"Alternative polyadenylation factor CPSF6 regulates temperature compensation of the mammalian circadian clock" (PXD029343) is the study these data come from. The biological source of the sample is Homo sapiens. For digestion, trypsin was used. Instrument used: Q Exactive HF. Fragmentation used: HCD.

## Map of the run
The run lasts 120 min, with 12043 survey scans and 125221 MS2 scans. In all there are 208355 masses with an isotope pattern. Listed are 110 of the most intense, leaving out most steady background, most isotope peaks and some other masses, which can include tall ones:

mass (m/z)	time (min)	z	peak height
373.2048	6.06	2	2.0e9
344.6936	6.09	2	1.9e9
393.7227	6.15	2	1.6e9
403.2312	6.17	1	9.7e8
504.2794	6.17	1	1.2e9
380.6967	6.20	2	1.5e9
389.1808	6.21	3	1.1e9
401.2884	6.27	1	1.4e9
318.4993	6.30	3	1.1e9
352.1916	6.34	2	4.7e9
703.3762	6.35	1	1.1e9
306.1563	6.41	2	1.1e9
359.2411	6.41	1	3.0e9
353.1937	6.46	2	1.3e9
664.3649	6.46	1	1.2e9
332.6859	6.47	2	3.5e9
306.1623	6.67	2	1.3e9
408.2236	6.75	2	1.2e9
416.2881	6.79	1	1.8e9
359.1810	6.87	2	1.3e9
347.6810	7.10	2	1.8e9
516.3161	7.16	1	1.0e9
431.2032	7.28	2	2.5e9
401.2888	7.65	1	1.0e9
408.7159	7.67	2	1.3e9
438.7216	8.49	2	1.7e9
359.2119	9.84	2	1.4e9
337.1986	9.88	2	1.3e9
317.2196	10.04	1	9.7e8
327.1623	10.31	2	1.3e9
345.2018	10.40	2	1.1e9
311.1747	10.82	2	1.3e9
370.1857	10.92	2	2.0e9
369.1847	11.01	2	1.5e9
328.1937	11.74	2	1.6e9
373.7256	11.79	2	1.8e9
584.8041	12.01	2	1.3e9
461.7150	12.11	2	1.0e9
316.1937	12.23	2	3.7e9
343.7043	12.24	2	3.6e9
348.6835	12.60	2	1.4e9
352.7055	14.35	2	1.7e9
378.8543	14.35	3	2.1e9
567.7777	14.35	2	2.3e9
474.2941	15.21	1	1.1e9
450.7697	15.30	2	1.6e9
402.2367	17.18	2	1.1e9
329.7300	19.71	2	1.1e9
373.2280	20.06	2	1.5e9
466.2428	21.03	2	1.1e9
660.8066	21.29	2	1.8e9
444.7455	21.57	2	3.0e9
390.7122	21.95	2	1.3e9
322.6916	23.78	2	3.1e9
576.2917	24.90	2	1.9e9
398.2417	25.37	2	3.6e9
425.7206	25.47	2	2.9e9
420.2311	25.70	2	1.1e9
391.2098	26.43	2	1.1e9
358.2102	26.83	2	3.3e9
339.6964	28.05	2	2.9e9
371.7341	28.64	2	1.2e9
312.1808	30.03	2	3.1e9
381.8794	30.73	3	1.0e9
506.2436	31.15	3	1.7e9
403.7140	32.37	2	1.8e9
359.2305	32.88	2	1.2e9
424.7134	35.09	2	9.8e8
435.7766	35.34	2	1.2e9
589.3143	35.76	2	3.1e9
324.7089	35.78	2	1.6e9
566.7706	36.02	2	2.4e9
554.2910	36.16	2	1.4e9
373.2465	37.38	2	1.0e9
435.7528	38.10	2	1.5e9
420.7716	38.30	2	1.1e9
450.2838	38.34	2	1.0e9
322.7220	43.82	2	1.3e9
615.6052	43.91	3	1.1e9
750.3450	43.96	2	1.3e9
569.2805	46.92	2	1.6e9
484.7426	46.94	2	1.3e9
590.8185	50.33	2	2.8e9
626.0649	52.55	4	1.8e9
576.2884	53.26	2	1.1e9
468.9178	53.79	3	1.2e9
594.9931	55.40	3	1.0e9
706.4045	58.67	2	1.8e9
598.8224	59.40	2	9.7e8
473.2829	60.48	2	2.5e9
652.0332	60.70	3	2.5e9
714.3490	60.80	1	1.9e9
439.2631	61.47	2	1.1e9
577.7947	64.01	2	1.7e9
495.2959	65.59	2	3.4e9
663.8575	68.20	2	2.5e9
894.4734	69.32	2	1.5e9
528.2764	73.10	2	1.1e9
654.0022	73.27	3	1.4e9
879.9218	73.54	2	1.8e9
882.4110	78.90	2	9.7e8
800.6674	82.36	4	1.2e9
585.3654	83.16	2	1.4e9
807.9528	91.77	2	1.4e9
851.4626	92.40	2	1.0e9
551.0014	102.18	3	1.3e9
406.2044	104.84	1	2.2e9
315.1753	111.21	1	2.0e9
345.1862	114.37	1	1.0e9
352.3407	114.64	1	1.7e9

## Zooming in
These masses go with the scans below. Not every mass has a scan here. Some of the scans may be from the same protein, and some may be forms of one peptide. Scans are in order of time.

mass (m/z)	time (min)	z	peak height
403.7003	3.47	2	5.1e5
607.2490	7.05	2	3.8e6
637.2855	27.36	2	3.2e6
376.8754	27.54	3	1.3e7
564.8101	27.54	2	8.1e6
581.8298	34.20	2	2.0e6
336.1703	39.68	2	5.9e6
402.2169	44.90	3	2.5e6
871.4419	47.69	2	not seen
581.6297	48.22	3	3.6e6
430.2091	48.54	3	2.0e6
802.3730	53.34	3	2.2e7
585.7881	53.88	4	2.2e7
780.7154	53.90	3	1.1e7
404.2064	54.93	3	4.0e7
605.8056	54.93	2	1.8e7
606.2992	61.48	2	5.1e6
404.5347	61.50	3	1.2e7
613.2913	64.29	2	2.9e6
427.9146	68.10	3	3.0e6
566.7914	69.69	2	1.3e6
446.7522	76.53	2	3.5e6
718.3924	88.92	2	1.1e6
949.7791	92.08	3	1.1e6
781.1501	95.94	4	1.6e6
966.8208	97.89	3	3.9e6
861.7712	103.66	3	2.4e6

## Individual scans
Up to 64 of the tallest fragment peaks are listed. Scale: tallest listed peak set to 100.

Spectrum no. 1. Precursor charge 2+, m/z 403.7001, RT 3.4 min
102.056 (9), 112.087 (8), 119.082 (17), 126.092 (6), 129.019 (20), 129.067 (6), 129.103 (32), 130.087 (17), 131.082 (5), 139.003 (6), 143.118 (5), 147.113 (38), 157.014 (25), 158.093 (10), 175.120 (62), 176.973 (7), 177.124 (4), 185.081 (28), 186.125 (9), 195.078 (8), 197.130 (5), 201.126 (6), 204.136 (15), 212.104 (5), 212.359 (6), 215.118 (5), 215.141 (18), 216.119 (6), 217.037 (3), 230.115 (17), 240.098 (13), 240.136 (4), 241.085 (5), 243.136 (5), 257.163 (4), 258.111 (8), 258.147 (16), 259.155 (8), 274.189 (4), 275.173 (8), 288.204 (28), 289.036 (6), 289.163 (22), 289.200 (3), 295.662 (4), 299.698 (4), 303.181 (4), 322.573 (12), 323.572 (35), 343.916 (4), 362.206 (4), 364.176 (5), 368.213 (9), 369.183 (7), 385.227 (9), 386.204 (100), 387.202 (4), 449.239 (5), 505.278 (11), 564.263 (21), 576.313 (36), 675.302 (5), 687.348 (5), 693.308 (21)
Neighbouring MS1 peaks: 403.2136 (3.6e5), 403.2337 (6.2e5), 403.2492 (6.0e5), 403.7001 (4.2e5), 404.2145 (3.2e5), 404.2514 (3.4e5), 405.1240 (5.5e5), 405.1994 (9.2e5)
Suggested sequence: LEDSSQK
Match probability: 0.99
Protein: Bridge-like lipid transfer protein family member 3A (BLTP3A, Q6BDS2)
Annotation:
147.113	y1
275.173	y2
362.206	y3
449.239	y4
564.263	y5
693.308	y6
243.136	b2
129.103	y1-H2O
130.087	y1-NH3
257.163	y2-H2O
258.147	y2-NH3
216.119	y4-H2O^2
675.302	y6-H2O
215.141	a2
102.056	Imm-E

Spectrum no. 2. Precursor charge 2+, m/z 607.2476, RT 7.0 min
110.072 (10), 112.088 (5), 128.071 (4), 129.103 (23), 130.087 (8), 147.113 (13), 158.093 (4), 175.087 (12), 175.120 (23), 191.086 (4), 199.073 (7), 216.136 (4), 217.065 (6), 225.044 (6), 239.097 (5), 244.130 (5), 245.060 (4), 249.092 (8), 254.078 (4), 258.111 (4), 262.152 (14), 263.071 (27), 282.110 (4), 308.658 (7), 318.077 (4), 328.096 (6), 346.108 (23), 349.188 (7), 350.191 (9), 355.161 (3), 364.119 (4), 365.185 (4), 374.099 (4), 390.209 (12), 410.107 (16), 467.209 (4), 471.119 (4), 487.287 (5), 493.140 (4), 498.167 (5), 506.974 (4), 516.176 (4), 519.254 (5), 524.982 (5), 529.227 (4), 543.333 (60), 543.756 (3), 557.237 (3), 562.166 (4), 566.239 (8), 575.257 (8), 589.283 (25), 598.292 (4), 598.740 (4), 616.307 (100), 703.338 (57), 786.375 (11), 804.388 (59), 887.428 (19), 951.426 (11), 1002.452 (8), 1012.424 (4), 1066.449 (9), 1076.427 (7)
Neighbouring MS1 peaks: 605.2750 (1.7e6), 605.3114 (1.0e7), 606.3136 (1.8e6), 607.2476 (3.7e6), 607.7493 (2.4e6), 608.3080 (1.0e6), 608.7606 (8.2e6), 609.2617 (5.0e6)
Suggested sequence: M(ox)DM(ox)TSPEQSR
Match probability: 0.99
Protein: Chromosome alignment-maintaining phosphoprotein 1 (CHAMP1, Q96JM3)
Annotation:
175.120	y1
262.152	y2
390.209	y3
519.254	y4
616.307	y5
308.658	y5^2
703.338	y6
804.388	y7
951.426	y8
1066.449	y9
263.071	b2
410.107	b3
158.093	y1-NH3
598.292	y5-H2O
786.375	y7-H2O
887.428	y8-CH4SO
467.209	y8-H2O^2
1002.452	y9-CH4SO
199.073	b2-CH4SO
245.060	b2-H2O
346.108	b3-CH4SO
493.140	b4-H2O
598.740	prec-NH3^2
249.092	int. M(ox)T
258.111	int. EQ
355.161	int. PEQ
364.119	int. DM(ox)T
112.088	Imm-R-NH3

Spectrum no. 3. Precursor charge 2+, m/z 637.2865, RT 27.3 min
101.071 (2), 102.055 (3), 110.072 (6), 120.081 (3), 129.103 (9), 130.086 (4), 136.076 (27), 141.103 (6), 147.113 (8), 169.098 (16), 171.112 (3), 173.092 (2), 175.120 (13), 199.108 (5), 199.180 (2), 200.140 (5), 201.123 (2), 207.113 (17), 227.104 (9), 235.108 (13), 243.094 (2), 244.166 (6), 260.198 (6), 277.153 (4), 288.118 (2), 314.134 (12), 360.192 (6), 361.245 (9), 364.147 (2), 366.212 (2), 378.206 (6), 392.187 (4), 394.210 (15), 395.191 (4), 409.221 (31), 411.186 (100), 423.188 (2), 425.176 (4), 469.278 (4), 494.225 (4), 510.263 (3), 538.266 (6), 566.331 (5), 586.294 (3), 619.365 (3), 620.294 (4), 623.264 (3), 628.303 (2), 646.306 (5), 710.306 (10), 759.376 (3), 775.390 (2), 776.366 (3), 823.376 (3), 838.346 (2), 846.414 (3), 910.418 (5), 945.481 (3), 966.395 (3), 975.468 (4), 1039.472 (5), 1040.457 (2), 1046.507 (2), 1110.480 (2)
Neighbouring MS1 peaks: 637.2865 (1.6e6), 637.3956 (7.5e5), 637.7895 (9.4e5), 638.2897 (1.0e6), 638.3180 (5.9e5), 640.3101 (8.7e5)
Suggested sequence: YAESLSEAM(ox)EK
Match probability: 0.99
Protein: Bridge-like lipid transfer protein family member 3A (BLTP3A, Q6BDS2)
Annotation:
147.113	y1
423.188	y3
494.225	y4
623.264	y5
710.306	y6
823.376	y7
910.418	y8
1039.472	y9
1110.480	y10
235.108	b2
364.147	b3
129.103	y1-H2O
130.086	y1-NH3
846.414	y8-CH4SO
207.113	a2
288.118	int. AES
102.055	Imm-E
136.076	Imm-Y

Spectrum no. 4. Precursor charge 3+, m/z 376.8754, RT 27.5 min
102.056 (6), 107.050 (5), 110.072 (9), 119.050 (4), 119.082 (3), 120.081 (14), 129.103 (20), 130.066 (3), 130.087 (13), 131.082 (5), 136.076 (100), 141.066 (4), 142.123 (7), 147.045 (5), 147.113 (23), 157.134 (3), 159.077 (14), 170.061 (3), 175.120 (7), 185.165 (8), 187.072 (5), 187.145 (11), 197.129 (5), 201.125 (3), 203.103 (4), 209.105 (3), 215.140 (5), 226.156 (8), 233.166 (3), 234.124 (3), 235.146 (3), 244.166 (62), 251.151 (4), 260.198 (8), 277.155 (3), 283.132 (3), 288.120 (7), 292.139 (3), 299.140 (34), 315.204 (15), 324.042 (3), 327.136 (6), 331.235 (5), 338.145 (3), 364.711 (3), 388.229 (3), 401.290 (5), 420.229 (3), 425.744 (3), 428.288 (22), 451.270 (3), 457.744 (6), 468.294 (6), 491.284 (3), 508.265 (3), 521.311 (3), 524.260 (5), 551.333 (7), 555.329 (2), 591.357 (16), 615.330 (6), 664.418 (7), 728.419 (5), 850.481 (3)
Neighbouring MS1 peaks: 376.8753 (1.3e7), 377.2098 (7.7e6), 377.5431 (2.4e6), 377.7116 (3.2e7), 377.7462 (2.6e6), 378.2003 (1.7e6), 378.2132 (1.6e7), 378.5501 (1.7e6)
Suggested sequence: ITGEIM(ox)HALK
Match probability: 0.99
Protein: PDZ and LIM domain protein 7 (PDLIM7, Q9NR12)
Annotation:
147.113	y1
260.198	y2
331.235	y3
468.294	y4
615.330	y5
728.419	y6
364.711	y6^2
457.744	y8^2
508.265	y9^2
215.140	b2
129.103	y1-H2O
130.087	y1-NH3
451.270	y4-NH3
551.333	y5-CH4SO
664.418	y6-CH4SO
420.229	y7-H2O^2
850.481	y8-CH4SO
425.744	y8-CH4SO^2
197.129	b2-H2O
187.145	a2
244.166	a3
288.120	int. TGE
102.056	Imm-E
110.072	Imm-H

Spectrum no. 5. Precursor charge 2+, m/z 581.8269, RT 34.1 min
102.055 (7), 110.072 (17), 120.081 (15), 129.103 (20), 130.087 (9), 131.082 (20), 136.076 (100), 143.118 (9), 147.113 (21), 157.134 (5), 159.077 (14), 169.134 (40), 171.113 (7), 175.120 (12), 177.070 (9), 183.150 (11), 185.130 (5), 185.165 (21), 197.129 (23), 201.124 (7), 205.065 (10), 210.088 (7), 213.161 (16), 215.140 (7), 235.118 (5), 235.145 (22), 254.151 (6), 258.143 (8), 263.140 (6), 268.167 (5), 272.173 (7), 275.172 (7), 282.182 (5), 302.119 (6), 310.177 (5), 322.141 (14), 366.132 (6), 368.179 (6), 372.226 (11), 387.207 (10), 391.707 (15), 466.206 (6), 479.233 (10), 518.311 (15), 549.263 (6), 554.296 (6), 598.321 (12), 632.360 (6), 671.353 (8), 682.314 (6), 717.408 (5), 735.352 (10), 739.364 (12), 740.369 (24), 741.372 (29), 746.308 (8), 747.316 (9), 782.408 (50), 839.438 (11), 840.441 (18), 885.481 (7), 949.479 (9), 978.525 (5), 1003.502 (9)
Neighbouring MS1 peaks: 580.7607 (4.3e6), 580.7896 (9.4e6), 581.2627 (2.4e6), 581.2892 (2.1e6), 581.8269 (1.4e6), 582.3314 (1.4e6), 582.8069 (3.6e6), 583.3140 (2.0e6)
Suggested sequence: LAPVPSPEPQK
Match probability: 0.99
Protein: Chromosome alignment-maintaining phosphoprotein 1 (CHAMP1, Q96JM3)
Annotation:
147.113	y1
275.172	y2
372.226	y3
598.321	y5
782.408	y7
391.707	y7^2
978.525	y9
185.130	b2
282.182	b3
129.103	y1-H2O
130.087	y1-NH3
258.143	y2-NH3
157.134	a2
102.055	Imm-E

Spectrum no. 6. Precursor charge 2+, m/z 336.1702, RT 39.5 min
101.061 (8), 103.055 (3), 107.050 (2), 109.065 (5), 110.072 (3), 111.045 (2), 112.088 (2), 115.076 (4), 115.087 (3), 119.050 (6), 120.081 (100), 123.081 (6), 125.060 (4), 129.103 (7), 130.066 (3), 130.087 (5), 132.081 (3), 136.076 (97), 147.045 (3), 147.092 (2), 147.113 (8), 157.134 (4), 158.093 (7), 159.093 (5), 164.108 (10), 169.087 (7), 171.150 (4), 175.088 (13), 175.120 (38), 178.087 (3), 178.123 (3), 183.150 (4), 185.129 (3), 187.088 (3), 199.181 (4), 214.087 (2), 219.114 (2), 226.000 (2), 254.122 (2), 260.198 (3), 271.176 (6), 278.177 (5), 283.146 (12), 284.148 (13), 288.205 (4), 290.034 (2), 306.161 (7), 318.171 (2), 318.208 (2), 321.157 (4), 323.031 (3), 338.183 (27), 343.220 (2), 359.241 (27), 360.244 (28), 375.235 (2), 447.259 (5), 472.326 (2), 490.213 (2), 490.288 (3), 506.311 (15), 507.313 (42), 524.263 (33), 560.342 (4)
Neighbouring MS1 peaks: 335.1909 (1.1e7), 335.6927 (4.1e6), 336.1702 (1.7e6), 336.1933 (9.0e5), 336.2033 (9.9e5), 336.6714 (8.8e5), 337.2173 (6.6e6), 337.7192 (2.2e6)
Suggested sequence: none found

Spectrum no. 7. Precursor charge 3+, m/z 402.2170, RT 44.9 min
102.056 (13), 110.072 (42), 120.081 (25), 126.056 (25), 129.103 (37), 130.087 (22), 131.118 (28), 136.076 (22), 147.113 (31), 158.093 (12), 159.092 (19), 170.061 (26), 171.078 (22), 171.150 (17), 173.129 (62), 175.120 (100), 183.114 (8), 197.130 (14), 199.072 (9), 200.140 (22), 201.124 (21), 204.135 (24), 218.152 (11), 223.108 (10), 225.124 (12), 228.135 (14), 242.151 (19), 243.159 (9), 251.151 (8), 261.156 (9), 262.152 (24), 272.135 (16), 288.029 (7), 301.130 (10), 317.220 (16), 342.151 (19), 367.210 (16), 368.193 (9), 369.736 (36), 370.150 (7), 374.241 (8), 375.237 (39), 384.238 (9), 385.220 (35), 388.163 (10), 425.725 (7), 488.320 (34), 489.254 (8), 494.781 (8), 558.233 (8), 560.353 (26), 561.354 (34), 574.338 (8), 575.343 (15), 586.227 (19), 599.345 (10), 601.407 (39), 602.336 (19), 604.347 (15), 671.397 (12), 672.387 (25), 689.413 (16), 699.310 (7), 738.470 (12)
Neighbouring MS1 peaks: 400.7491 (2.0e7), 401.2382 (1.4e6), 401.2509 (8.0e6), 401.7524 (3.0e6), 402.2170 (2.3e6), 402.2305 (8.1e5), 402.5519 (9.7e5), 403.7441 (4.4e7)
Suggested sequence: ESSYHLLISR
Match probability: 0.99
Protein: Bridge-like lipid transfer protein family member 3A (BLTP3A, Q6BDS2)
Annotation:
175.120	y1
262.152	y2
375.237	y3
488.320	y4
601.407	y5
738.470	y6
369.736	y6^2
494.781	y8^2
158.093	y1-NH3
199.072	b2-H2O
586.227	b5-H2O
699.310	b6-H2O
102.056	a1
370.150	int. SYH-H2O
388.163	int. SYH
110.072	Imm-H
136.076	Imm-Y

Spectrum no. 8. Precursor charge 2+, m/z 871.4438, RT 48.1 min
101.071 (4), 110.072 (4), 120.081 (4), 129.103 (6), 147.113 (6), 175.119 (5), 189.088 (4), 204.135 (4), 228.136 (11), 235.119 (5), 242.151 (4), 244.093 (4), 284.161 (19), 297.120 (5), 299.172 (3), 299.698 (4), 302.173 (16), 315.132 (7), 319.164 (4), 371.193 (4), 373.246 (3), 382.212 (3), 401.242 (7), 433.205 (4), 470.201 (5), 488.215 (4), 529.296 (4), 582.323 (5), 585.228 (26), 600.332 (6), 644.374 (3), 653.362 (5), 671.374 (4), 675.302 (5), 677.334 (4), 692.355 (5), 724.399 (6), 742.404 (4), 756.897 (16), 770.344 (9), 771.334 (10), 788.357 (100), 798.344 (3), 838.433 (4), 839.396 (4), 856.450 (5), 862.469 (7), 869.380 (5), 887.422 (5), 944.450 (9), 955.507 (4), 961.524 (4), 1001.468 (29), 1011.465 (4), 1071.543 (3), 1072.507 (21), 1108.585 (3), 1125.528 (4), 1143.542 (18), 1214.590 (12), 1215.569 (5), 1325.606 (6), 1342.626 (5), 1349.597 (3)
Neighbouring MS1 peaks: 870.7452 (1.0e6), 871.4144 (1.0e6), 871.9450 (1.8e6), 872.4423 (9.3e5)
Suggested sequence: TSIVQAAAGGVPGGGSNNGK
Match probability: 0.90
Protein: PDZ and LIM domain protein 7 (PDLIM7, Q9NR12)
Annotation:
147.113	y1
204.135	y2
189.088	b2
302.173	b3
401.242	b4
529.296	b5
600.332	b6
671.374	b7
742.404	b8
856.450	b10
955.507	b11
129.103	y1-H2O
770.344	y9-NH3
1125.528	y14-NH3
284.161	b3-H2O
582.323	b6-H2O
653.362	b7-H2O
724.399	b8-H2O
838.433	b10-H2O
373.246	a4
299.172	int. VQA
470.201	int. PGGGSN
101.071	Imm-Q

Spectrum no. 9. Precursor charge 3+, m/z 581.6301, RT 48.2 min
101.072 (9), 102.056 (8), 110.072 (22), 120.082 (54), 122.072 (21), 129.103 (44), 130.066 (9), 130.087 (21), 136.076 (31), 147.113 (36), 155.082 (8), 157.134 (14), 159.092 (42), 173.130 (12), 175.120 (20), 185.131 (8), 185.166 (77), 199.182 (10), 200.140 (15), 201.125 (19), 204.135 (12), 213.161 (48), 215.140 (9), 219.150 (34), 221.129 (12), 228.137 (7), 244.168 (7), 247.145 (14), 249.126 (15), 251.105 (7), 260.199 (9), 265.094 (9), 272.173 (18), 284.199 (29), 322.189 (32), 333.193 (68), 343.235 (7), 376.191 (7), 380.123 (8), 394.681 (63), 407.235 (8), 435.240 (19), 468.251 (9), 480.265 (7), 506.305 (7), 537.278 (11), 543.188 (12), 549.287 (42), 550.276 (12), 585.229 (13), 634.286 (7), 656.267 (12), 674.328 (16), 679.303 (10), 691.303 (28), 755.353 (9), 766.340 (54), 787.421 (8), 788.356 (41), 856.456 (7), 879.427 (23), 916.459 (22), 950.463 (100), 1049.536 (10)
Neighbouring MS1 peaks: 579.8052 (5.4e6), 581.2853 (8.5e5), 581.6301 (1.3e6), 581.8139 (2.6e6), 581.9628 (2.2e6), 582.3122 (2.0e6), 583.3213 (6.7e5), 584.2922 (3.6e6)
Compared with scan 8, this peptide measures about 1.00 Da heavier. Recurring here: that scan's b10, y1 and y2.
Suggested sequence: TSIVQAAAGGVPGGGSNN(deam)GK
Match probability: 0.80
Next best: TSIVQAAAGGVPGGGSN(deam)NGK (0.05)
Protein: PDZ and LIM domain protein 7 (PDLIM7, Q9NR12)
Annotation, assuming the first:
147.113	y1
204.135	y2
634.286	y7
691.303	y8
788.356	y9
394.681	y9^2
856.456	b10
129.103	y1-H2O
130.087	y1-NH3
101.072	Imm-Q

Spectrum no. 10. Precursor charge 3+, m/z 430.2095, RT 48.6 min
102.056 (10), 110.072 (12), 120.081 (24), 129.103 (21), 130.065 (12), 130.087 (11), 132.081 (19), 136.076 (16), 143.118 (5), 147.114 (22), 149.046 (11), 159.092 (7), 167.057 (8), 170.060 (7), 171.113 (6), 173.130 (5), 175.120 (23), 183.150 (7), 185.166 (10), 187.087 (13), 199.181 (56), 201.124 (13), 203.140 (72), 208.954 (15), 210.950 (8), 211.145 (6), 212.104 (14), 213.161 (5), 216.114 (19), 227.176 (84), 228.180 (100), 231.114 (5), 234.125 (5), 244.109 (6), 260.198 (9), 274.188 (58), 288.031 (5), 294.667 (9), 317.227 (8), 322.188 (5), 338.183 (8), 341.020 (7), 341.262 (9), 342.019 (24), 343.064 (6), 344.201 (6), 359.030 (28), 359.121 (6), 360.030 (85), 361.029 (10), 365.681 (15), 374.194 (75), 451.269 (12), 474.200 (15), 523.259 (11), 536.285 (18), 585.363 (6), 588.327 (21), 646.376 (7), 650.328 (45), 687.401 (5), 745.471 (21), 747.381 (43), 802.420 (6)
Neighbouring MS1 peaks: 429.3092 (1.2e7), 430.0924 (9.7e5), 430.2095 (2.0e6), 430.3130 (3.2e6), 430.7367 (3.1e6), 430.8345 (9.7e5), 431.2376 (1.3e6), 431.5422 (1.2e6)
Suggested sequence: GWGGEDVHLYR
Match probability: 0.90
Protein: Chondroitin sulfate N-acetylgalactosaminyltransferase 2 (CSGALNACT2, Q8N6G5) (or a close relative)
Annotation:
175.120	y1
338.183	y2
451.269	y3
588.327	y4
294.667	y4^2
687.401	y5
344.201	y5^2
802.420	y6
523.259	y9^2
244.109	b2
216.114	a2
102.056	Imm-E
110.072	Imm-H
136.076	Imm-Y
159.092	Imm-W

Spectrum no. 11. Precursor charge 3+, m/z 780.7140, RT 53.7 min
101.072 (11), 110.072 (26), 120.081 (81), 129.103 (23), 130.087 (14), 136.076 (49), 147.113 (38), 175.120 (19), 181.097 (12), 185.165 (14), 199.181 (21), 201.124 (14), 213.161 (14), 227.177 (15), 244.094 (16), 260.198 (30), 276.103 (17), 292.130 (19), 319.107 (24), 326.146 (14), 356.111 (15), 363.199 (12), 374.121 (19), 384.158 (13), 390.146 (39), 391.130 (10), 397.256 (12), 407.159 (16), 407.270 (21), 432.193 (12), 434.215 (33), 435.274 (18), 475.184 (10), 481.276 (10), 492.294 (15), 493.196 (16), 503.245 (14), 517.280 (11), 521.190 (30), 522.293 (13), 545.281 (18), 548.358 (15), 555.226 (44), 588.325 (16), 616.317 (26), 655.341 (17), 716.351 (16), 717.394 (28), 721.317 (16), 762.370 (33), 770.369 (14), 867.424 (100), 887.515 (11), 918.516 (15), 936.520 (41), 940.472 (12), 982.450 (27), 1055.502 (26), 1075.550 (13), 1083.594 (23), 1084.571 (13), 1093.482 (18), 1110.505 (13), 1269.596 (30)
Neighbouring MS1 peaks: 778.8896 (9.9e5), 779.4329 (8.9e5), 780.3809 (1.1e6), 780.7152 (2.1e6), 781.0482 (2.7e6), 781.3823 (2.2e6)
Suggested sequence: ILAHLTGTEFM(ox)QDPDEEHLK
Match probability: 0.99
Protein: PDZ and LIM domain protein 7 (PDLIM7, Q9NR12)
Annotation:
147.113	y1
260.198	y2
397.256	y3
655.341	y5
770.369	y6
867.424	y7
434.215	y7^2
982.450	y8
1110.505	y9
227.177	b2
435.274	b4
548.358	b5
936.520	b9
1083.594	b10
129.103	y1-H2O
130.087	y1-NH3
1093.482	y9-NH3
918.516	b9-H2O
199.181	a2
244.094	int. QD
276.103	int. M(ox)Q
356.111	int. DEE-H2O
374.121	int. DEE
391.130	int. M(ox)QD
721.317	int. PDEEHL
101.072	Imm-Q
110.072	Imm-H
120.081	Imm-F

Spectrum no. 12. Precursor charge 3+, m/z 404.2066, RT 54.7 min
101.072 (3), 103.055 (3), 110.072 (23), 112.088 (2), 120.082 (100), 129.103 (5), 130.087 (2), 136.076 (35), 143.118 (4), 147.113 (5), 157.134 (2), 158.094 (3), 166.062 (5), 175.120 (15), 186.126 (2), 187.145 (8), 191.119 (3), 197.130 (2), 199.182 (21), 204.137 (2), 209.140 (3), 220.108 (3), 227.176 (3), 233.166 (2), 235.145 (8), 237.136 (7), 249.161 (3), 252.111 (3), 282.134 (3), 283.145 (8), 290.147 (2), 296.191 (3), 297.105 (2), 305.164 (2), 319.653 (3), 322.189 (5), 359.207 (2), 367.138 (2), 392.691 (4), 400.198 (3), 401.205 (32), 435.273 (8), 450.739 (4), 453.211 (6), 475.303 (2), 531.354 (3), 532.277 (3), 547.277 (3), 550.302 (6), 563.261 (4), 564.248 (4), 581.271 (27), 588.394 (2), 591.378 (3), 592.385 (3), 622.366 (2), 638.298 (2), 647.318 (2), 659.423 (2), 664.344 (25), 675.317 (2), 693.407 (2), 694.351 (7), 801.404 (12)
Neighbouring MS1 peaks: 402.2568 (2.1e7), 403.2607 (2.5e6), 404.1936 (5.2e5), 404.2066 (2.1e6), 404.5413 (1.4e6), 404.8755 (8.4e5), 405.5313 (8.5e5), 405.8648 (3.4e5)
Suggested sequence: FYVHNDIFR
Match probability: 0.99
Protein: Ras GTPase-activating protein-binding protein 1 (G3BP1, Q13283)
Annotation:
175.120	y1
322.189	y2
435.273	y3
550.302	y4
664.344	y5
801.404	y6
401.205	y6^2
450.739	y7^2
532.277	y8^2
158.094	y1-NH3
305.164	y2-NH3
647.318	y5-NH3
392.691	y6-NH3^2
283.145	a2
209.140	int. VH-CO
237.136	int. VH
252.111	int. HN
367.138	int. HND
400.198	int. YVH
110.072	Imm-H
112.088	Imm-R-NH3
120.082	Imm-F
136.076	Imm-Y

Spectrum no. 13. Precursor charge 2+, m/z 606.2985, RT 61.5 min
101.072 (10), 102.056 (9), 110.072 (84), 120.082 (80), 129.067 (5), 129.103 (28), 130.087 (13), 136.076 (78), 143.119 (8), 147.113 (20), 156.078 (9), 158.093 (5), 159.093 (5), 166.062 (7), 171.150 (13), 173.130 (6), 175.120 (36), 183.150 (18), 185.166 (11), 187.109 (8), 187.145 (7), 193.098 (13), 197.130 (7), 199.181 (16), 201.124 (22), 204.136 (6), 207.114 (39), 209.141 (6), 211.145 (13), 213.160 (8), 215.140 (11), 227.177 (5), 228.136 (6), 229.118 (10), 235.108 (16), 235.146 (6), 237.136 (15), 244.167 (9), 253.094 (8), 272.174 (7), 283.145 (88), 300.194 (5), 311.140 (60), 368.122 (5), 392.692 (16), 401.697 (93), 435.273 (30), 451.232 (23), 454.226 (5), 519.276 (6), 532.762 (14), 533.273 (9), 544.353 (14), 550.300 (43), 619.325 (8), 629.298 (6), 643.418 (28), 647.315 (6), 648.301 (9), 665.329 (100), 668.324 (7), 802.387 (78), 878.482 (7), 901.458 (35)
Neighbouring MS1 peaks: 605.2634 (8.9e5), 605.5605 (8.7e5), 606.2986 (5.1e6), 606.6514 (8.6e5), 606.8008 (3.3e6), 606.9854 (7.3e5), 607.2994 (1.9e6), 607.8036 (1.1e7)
Relative to scan 12, this peptide measures about 0.98 Da heavier. Recurring here: scan 12's y1, y3 and y4. Moved by the same mass, divided by the ion's charge: that scan's y5 to 665.329, y6 to 802.387, y6^2 to 401.697, y7^2 to 451.232, y8^2 to 532.762.
Suggested sequence: FYVHN(deam)DIFR
Match probability: 0.99
Protein: Ras GTPase-activating protein-binding protein 1 (G3BP1, Q13283)
Annotation:
175.120	y1
435.273	y3
550.300	y4
665.329	y5
802.387	y6
401.697	y6^2
901.458	y7
451.232	y7^2
532.762	y8^2
311.140	b2
158.093	y1-NH3
533.273	y4-NH3
647.315	y5-H2O
648.301	y5-NH3
392.692	y6-H2O^2
283.145	a2
201.124	int. DI-CO
209.141	int. VH-CO
229.118	int. DI
237.136	int. VH
253.094	int. HN(deam)
368.122	int. HN(deam)D
110.072	Imm-H
120.082	Imm-F
136.076	Imm-Y

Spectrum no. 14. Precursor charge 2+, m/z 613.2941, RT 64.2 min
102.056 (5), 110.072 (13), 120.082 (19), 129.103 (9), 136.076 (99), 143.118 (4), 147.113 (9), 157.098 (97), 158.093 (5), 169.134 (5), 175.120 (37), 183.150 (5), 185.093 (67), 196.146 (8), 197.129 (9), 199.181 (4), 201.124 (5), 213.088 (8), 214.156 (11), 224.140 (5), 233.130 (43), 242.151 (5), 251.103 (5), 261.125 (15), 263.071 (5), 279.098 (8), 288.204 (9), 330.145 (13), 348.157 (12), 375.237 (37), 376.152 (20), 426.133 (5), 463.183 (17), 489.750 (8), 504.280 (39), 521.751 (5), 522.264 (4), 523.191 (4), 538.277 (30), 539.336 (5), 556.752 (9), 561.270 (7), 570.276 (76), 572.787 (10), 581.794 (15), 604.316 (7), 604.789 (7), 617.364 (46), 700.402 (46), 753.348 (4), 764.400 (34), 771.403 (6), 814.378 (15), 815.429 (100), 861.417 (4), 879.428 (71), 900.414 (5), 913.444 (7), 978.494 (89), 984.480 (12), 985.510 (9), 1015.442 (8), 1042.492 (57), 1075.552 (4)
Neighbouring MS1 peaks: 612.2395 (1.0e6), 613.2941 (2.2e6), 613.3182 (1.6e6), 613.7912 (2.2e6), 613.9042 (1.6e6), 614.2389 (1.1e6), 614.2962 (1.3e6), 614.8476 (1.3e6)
Suggested sequence: LPDFSFQEDK
Match probability: 0.90
Protein: Zinc finger FYVE domain-containing protein 16 (ZFYVE16, Q7Z3T8)
Annotation:
147.113	y1
753.348	y6
900.414	y7
1015.442	y8
556.752	y9^2
129.103	y1-H2O
183.150	a2
102.056	Imm-E
120.082	Imm-F

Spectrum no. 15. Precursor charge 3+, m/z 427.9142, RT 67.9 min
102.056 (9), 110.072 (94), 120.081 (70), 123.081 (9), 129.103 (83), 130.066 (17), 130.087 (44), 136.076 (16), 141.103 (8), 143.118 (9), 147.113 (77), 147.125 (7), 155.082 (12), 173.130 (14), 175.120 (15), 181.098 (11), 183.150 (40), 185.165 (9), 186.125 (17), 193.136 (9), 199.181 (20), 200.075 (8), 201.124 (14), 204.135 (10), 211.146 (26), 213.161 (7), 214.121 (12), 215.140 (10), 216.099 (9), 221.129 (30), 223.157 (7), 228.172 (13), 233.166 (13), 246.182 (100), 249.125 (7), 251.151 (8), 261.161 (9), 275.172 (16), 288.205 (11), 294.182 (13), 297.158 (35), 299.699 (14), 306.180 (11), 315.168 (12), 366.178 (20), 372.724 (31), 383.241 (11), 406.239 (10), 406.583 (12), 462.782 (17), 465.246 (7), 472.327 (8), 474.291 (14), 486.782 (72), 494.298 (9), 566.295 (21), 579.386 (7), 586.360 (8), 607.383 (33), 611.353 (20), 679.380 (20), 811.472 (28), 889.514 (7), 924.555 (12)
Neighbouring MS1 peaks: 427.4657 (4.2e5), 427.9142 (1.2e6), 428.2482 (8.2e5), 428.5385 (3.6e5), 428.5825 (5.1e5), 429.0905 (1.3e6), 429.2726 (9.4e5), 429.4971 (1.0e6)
Suggested sequence: M(ox)PLLSLHLDVK
Match probability: 0.99
Protein: COMM domain-containing protein 8 (COMMD8, Q9NX08)
Annotation:
147.113	y1
246.182	y2
474.291	y4
611.353	y5
306.180	y5^2
811.472	y7
406.239	y7^2
924.555	y8
462.782	y8^2
129.103	y1-H2O
130.087	y1-NH3
228.172	y2-H2O
181.098	b2-CH4SO
294.182	b3-CH4SO
494.298	b5-CH4SO
607.383	b6-CH4SO
406.583	prec-CH4SO^3
366.178	int. HLD
465.246	int. HLDV
110.072	Imm-H

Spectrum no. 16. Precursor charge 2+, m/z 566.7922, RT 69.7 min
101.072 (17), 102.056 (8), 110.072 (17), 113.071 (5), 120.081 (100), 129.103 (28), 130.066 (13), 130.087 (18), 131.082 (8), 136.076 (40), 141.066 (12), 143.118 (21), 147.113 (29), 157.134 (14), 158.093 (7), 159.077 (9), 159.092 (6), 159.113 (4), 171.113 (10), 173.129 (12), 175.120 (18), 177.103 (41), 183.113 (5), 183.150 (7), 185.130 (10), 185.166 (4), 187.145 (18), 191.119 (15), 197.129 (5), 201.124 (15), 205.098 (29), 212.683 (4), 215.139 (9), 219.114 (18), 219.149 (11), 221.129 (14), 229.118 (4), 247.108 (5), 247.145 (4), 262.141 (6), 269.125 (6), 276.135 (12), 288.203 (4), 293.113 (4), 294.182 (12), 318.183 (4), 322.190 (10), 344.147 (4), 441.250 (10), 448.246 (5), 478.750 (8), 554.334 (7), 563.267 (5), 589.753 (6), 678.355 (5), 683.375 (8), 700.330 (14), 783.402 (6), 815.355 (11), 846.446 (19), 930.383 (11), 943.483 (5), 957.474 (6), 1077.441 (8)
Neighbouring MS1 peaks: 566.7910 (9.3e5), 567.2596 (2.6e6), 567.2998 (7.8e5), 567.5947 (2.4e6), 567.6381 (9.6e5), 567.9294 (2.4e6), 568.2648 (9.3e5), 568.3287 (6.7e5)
Suggested sequence: GTQYELFFK
Match probability: 0.99
Protein: Chondroitin sulfate N-acetylgalactosaminyltransferase 2 (CSGALNACT2, Q8N6G5)
Annotation:
147.113	y1
294.182	y2
441.250	y3
554.334	y4
683.375	y5
846.446	y6
159.077	b2
129.103	y1-H2O
130.087	y1-NH3
957.474	y7-NH3
478.750	y7-H2O^2
141.066	b2-H2O
269.125	b3-H2O
131.082	a2
101.072	Imm-Q
102.056	Imm-E
120.081	Imm-F
136.076	Imm-Y
Looks chimeric with: GFAFVTFDDHDSVDK (3+), giving b2 205.098, y2 262.141, b3 276.135, y5 563.267, y6 700.330, y7 815.355, y8 930.383

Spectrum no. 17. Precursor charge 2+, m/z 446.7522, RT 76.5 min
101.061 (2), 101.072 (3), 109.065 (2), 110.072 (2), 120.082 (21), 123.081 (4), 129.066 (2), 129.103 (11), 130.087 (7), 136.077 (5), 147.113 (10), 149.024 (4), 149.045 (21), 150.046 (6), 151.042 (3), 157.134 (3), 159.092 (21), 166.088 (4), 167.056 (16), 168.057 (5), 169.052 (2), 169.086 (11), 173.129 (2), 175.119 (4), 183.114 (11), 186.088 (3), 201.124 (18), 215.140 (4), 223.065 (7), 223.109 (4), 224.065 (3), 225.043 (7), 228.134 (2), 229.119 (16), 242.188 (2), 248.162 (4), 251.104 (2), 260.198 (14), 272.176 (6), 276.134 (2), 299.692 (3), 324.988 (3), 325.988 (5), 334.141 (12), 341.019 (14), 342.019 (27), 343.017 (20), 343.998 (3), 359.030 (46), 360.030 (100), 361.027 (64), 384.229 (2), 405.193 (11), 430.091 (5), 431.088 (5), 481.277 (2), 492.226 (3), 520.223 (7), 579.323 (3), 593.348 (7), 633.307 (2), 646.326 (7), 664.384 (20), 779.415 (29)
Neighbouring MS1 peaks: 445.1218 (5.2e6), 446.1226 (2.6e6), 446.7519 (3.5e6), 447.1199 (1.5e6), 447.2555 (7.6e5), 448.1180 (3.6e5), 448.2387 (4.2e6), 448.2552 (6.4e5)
Suggested sequence: LDAFWLK
Match probability: 0.98
Protein: Bridge-like lipid transfer protein family member 3A (BLTP3A, Q6BDS2)
Annotation:
147.113	y1
260.198	y2
593.348	y4
664.384	y5
779.415	y6
229.119	b2
633.307	b5
129.103	y1-H2O
130.087	y1-NH3
242.188	y2-H2O
201.124	a2
334.141	int. DAF
405.193	int. AFW
520.223	int. DAFW
120.082	Imm-F
159.092	Imm-W

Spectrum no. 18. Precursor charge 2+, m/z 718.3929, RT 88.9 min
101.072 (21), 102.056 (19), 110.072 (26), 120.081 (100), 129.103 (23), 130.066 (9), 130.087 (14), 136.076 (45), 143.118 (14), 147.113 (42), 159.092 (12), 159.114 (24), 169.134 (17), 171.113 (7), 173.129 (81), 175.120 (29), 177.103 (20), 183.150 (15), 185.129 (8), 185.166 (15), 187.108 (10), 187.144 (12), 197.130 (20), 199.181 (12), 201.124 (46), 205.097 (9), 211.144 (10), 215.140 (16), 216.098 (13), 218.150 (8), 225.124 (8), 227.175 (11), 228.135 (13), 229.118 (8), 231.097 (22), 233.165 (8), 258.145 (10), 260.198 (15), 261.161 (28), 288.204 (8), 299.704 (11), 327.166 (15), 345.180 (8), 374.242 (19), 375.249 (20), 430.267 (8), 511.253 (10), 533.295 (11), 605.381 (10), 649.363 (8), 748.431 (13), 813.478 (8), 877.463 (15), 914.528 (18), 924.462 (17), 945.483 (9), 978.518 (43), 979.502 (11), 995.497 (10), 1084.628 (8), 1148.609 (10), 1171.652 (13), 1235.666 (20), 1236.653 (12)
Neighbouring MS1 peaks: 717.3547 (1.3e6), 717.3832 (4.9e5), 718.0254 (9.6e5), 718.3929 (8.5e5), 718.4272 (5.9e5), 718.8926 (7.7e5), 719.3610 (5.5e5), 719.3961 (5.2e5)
Suggested sequence: SLSGLTEVM(ox)EILK
Match probability: 0.99
Protein: Bridge-like lipid transfer protein family member 3A (BLTP3A, Q6BDS2)
Annotation:
147.113	y1
260.198	y2
649.363	y5
748.431	y6
877.463	y7
978.518	y8
1148.609	y10
1235.666	y11
201.124	b2
345.180	b4
129.103	y1-H2O
130.087	y1-NH3
813.478	y7-CH4SO
914.528	y8-CH4SO
1084.628	y10-CH4SO
327.166	b4-H2O
173.129	a2
258.145	int. LSG
102.056	Imm-E

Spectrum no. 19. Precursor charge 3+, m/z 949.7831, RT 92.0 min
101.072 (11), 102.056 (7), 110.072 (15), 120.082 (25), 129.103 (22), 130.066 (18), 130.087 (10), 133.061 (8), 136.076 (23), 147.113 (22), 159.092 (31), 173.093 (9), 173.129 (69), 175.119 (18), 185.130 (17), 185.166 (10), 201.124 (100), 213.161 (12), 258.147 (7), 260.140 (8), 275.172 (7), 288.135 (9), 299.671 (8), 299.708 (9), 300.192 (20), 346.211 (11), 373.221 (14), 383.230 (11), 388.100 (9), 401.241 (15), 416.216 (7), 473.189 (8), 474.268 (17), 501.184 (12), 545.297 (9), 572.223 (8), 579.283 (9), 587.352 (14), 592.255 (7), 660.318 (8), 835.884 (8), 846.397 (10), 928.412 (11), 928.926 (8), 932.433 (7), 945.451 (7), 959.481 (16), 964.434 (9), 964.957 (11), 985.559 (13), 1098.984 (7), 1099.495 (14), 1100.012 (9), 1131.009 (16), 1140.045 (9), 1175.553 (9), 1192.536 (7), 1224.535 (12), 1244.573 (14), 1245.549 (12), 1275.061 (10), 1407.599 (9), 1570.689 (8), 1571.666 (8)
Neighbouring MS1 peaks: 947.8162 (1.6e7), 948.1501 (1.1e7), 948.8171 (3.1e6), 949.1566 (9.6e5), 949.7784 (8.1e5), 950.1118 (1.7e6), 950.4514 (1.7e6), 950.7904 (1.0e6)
Suggested sequence: SLVTWGNYAWVYYHM(ox)DQLEEAQK
Match probability: 0.99
Protein: Interferon-induced protein with tetratricopeptide repeats 5 (IFIT5, Q13325)
Annotation:
147.113	y1
275.172	y2
346.211	y3
1244.573	y10
1570.689	y12
928.412	y14^2
1131.009	y18^2
201.124	b2
300.192	b3
401.241	b4
129.103	y1-H2O
130.087	y1-NH3
258.147	y2-NH3
383.230	b4-H2O
173.129	a2
185.166	int. LV-CO
213.161	int. LV
260.140	int. TW-CO
288.135	int. TW
101.072	Imm-Q
102.056	Imm-E
110.072	Imm-H
136.076	Imm-Y
159.092	Imm-W

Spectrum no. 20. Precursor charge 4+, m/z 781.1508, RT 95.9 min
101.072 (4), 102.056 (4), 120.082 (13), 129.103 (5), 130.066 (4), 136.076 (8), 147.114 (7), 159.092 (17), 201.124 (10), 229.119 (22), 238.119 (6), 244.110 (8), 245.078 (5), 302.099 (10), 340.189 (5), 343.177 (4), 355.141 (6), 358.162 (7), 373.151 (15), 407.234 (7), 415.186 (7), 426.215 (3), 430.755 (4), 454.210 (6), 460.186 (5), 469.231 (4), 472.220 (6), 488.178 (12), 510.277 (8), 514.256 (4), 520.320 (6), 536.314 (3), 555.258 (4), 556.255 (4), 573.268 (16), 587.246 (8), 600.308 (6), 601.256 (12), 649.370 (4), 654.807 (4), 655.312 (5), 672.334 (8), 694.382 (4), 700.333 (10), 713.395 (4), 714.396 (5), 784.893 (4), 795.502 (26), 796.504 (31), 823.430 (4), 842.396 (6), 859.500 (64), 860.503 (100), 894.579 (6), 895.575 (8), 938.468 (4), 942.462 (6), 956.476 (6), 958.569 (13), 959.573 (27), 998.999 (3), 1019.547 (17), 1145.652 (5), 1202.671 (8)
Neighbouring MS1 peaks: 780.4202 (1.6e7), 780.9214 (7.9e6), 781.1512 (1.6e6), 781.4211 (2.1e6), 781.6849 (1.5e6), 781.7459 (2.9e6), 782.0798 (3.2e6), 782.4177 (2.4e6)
Suggested sequence: AAQAGVAVGDWVLSIDGENAGSLTHIEAQNK
Match probability: 0.60
Protein: PDZ and LIM domain protein 7 (PDLIM7, Q9NR12), if the peptide is right
Annotation:
147.114	y1
784.893	y15^2
842.396	y16^2
942.462	y18^2
998.999	y19^2
129.103	y1-H2O
343.177	y6-NH3^2
101.072	Imm-Q
102.056	Imm-E
159.092	Imm-W
Looks chimeric with: LDEGWVPLEIM(ox)IK (2+), giving b2 229.119, b3 358.162, y3 407.234, b4 415.186, y4 520.320, b6 700.333, y7 859.500, y8 958.569

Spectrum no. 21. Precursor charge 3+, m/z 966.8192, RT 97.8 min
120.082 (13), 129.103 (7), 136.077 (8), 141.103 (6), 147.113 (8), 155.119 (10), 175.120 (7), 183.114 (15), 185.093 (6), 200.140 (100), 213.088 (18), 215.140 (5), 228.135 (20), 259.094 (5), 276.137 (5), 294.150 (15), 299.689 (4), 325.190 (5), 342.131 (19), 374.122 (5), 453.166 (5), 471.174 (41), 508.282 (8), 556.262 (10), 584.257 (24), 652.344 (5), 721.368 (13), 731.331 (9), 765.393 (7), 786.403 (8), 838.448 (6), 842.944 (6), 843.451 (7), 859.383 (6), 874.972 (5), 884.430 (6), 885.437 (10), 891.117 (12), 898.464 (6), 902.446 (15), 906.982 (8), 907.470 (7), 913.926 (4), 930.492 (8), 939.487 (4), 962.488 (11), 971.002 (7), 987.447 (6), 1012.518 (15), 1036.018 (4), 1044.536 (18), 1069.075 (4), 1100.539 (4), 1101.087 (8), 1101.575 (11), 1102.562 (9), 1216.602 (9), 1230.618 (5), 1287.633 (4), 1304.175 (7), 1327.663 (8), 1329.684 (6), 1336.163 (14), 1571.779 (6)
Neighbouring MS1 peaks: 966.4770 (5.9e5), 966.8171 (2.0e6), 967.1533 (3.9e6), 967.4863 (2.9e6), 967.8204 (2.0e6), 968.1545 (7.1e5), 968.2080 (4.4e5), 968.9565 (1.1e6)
Suggested sequence: NLPDEEIFQQLNQLNSLHQETIM(ox)K
Match probability: 0.99
Protein: COMM domain-containing protein 8 (COMMD8, Q9NX08)
Annotation:
147.113	y1
294.150	y2
508.282	y4
765.393	y6
902.446	y7
1102.562	y9
1216.602	y10
1329.684	y11
1571.779	y13
786.403	y13^2
842.944	y14^2
906.982	y15^2
971.002	y16^2
1044.536	y17^2
1101.087	y18^2
1287.633	y21^2
1336.163	y22^2
891.117	y22^3
228.135	b2
325.190	b3
1327.663	b11
129.103	y1-H2O
276.137	y2-H2O
838.448	y7-CH4SO
884.430	y7-H2O
874.972	y15-CH4SO^2
898.464	y15-NH3^2
962.488	y16-NH3^2
1036.018	y17-NH3^2
1069.075	y18-CH4SO^2
200.140	a2
185.093	int. PD-CO
213.088	int. PD
215.140	int. TI
259.094	int. EE
342.131	int. PDE
374.122	int. DEE
471.174	int. PDEE
584.257	int. PDEEI
731.331	int. PDEEIF
120.082	Imm-F
843.451	y14^2 13C

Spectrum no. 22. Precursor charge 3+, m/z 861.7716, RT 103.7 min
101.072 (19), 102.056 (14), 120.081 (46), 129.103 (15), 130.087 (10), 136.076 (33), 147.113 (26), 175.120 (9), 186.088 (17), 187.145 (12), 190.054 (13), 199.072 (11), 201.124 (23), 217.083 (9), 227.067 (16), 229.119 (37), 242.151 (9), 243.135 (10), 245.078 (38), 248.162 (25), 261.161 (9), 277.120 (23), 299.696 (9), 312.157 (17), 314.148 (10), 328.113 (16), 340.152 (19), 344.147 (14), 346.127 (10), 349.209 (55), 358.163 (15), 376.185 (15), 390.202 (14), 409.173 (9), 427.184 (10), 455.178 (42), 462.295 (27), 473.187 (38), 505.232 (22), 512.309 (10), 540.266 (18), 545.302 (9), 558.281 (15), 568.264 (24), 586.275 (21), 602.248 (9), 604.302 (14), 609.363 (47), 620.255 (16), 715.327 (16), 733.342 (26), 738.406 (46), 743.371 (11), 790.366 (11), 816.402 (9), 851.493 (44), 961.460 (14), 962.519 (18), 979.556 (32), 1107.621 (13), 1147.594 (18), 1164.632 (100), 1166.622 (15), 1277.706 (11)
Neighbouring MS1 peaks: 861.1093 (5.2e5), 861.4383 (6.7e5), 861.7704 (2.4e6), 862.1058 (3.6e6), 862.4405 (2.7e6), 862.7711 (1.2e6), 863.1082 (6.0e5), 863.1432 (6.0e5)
Suggested sequence: EDIDLFEVEDTIGQQLEFLTTK
Match probability: 0.99
Protein: Interferon-induced protein with tetratricopeptide repeats 5 (IFIT5, Q13325)
Annotation:
147.113	y1
248.162	y2
349.209	y3
462.295	y4
609.363	y5
738.406	y6
851.493	y7
979.556	y8
1107.621	y9
1164.632	y10
1277.706	y11
245.078	b2
358.163	b3
473.187	b4
586.275	b5
733.342	b6
961.460	b8
129.103	y1-H2O
130.087	y1-NH3
962.519	y8-NH3
545.302	y9-H2O^2
1147.594	y10-NH3
227.067	b2-H2O
340.152	b3-H2O
455.178	b4-H2O
568.264	b5-H2O
715.327	b6-H2O
102.056	a1
217.083	a2
558.281	a5
186.088	int. GQ
201.124	int. DI-CO
229.119	int. DI
242.151	int. QL
243.135	int. LE
261.161	int. LF
277.120	int. FE
314.148	int. GQQ
328.113	int. EDT-H2O
344.147	int. DID
346.127	int. EDT
390.202	int. LFE
505.232	int. DLFE
101.072	Imm-Q
120.081	Imm-F

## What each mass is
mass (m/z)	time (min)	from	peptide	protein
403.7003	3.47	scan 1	LEDSSQK	BLTP3A
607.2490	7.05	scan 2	M(ox)DM(ox)TSPEQSR	CHAMP1
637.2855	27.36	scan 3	YAESLSEAM(ox)EK	BLTP3A
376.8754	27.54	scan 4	ITGEIM(ox)HALK	PDLIM7
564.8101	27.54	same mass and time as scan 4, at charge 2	ITGEIM(ox)HALK	PDLIM7
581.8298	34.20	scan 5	LAPVPSPEPQK	CHAMP1
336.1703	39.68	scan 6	unknown	-
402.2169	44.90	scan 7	ESSYHLLISR	BLTP3A
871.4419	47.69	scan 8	TSIVQAAAGGVPGGGSNNGK	PDLIM7
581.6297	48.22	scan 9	TSIVQAAAGGVPGGGSNN(deam)GK (site uncertain)	PDLIM7
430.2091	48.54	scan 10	GWGGEDVHLYR	CSGALNACT2 (or a close relative)
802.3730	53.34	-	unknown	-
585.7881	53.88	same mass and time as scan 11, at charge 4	ILAHLTGTEFM(ox)QDPDEEHLK	PDLIM7
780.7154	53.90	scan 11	ILAHLTGTEFM(ox)QDPDEEHLK	PDLIM7
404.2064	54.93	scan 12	FYVHNDIFR	G3BP1
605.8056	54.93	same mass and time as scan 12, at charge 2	FYVHNDIFR	G3BP1
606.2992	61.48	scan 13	FYVHN(deam)DIFR	G3BP1
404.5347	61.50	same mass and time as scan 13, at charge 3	FYVHN(deam)DIFR	G3BP1
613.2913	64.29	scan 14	LPDFSFQEDK	ZFYVE16
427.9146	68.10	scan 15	M(ox)PLLSLHLDVK	COMMD8
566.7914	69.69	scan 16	GTQYELFFK	CSGALNACT2
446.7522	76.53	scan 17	LDAFWLK	BLTP3A
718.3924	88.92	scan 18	SLSGLTEVM(ox)EILK	BLTP3A
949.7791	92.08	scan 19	SLVTWGNYAWVYYHM(ox)DQLEEAQK	IFIT5
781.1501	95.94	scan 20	AAQAGVAVGDWVLSIDGENAGSLTHIEAQNK (uncertain)	PDLIM7, if the peptide is right
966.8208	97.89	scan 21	NLPDEEIFQQLNQLNSLHQETIM(ox)K	COMMD8
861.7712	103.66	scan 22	EDIDLFEVEDTIGQQLEFLTTK	IFIT5

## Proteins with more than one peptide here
- Scans 1, 3, 7, 17 and 18: 5 peptides of Bridge-like lipid transfer protein family member 3A (BLTP3A, Q6BDS2). These scans cover residues 256-266, 321-330, 569-575, 583-589 and 783-795 of its 1440 residues.
- Scans 2 and 5: 2 peptides of Chromosome alignment-maintaining phosphoprotein 1 (CHAMP1, Q96JM3). These scans cover residues 199-209 and 671-680 of its 812 residues.
- Scans 4, 8, 9 and 11: 3 peptides of PDZ and LIM domain protein 7 (PDLIM7, Q9NR12). These scans cover residues 169-188, 259-278 and 348-357 of its 457 residues. Scan 20 may belong here too.
- Scans 10 and 16: 2 peptides of Chondroitin sulfate N-acetylgalactosaminyltransferase 2 (CSGALNACT2, Q8N6G5). These scans cover residues 230-238 and 454-464 of its 542 residues. 1 of the peptides could also come from a close relative.
- Scans 15 and 21: 2 peptides of COMM domain-containing protein 8 (COMMD8, Q9NX08). These scans cover residues 69-92 and 138-148 of its 183 residues.
- Scans 19 and 22: 2 peptides of Interferon-induced protein with tetratricopeptide repeats 5 (IFIT5, Q13325). These scans cover residues 27-48 and 93-115 of its 482 residues.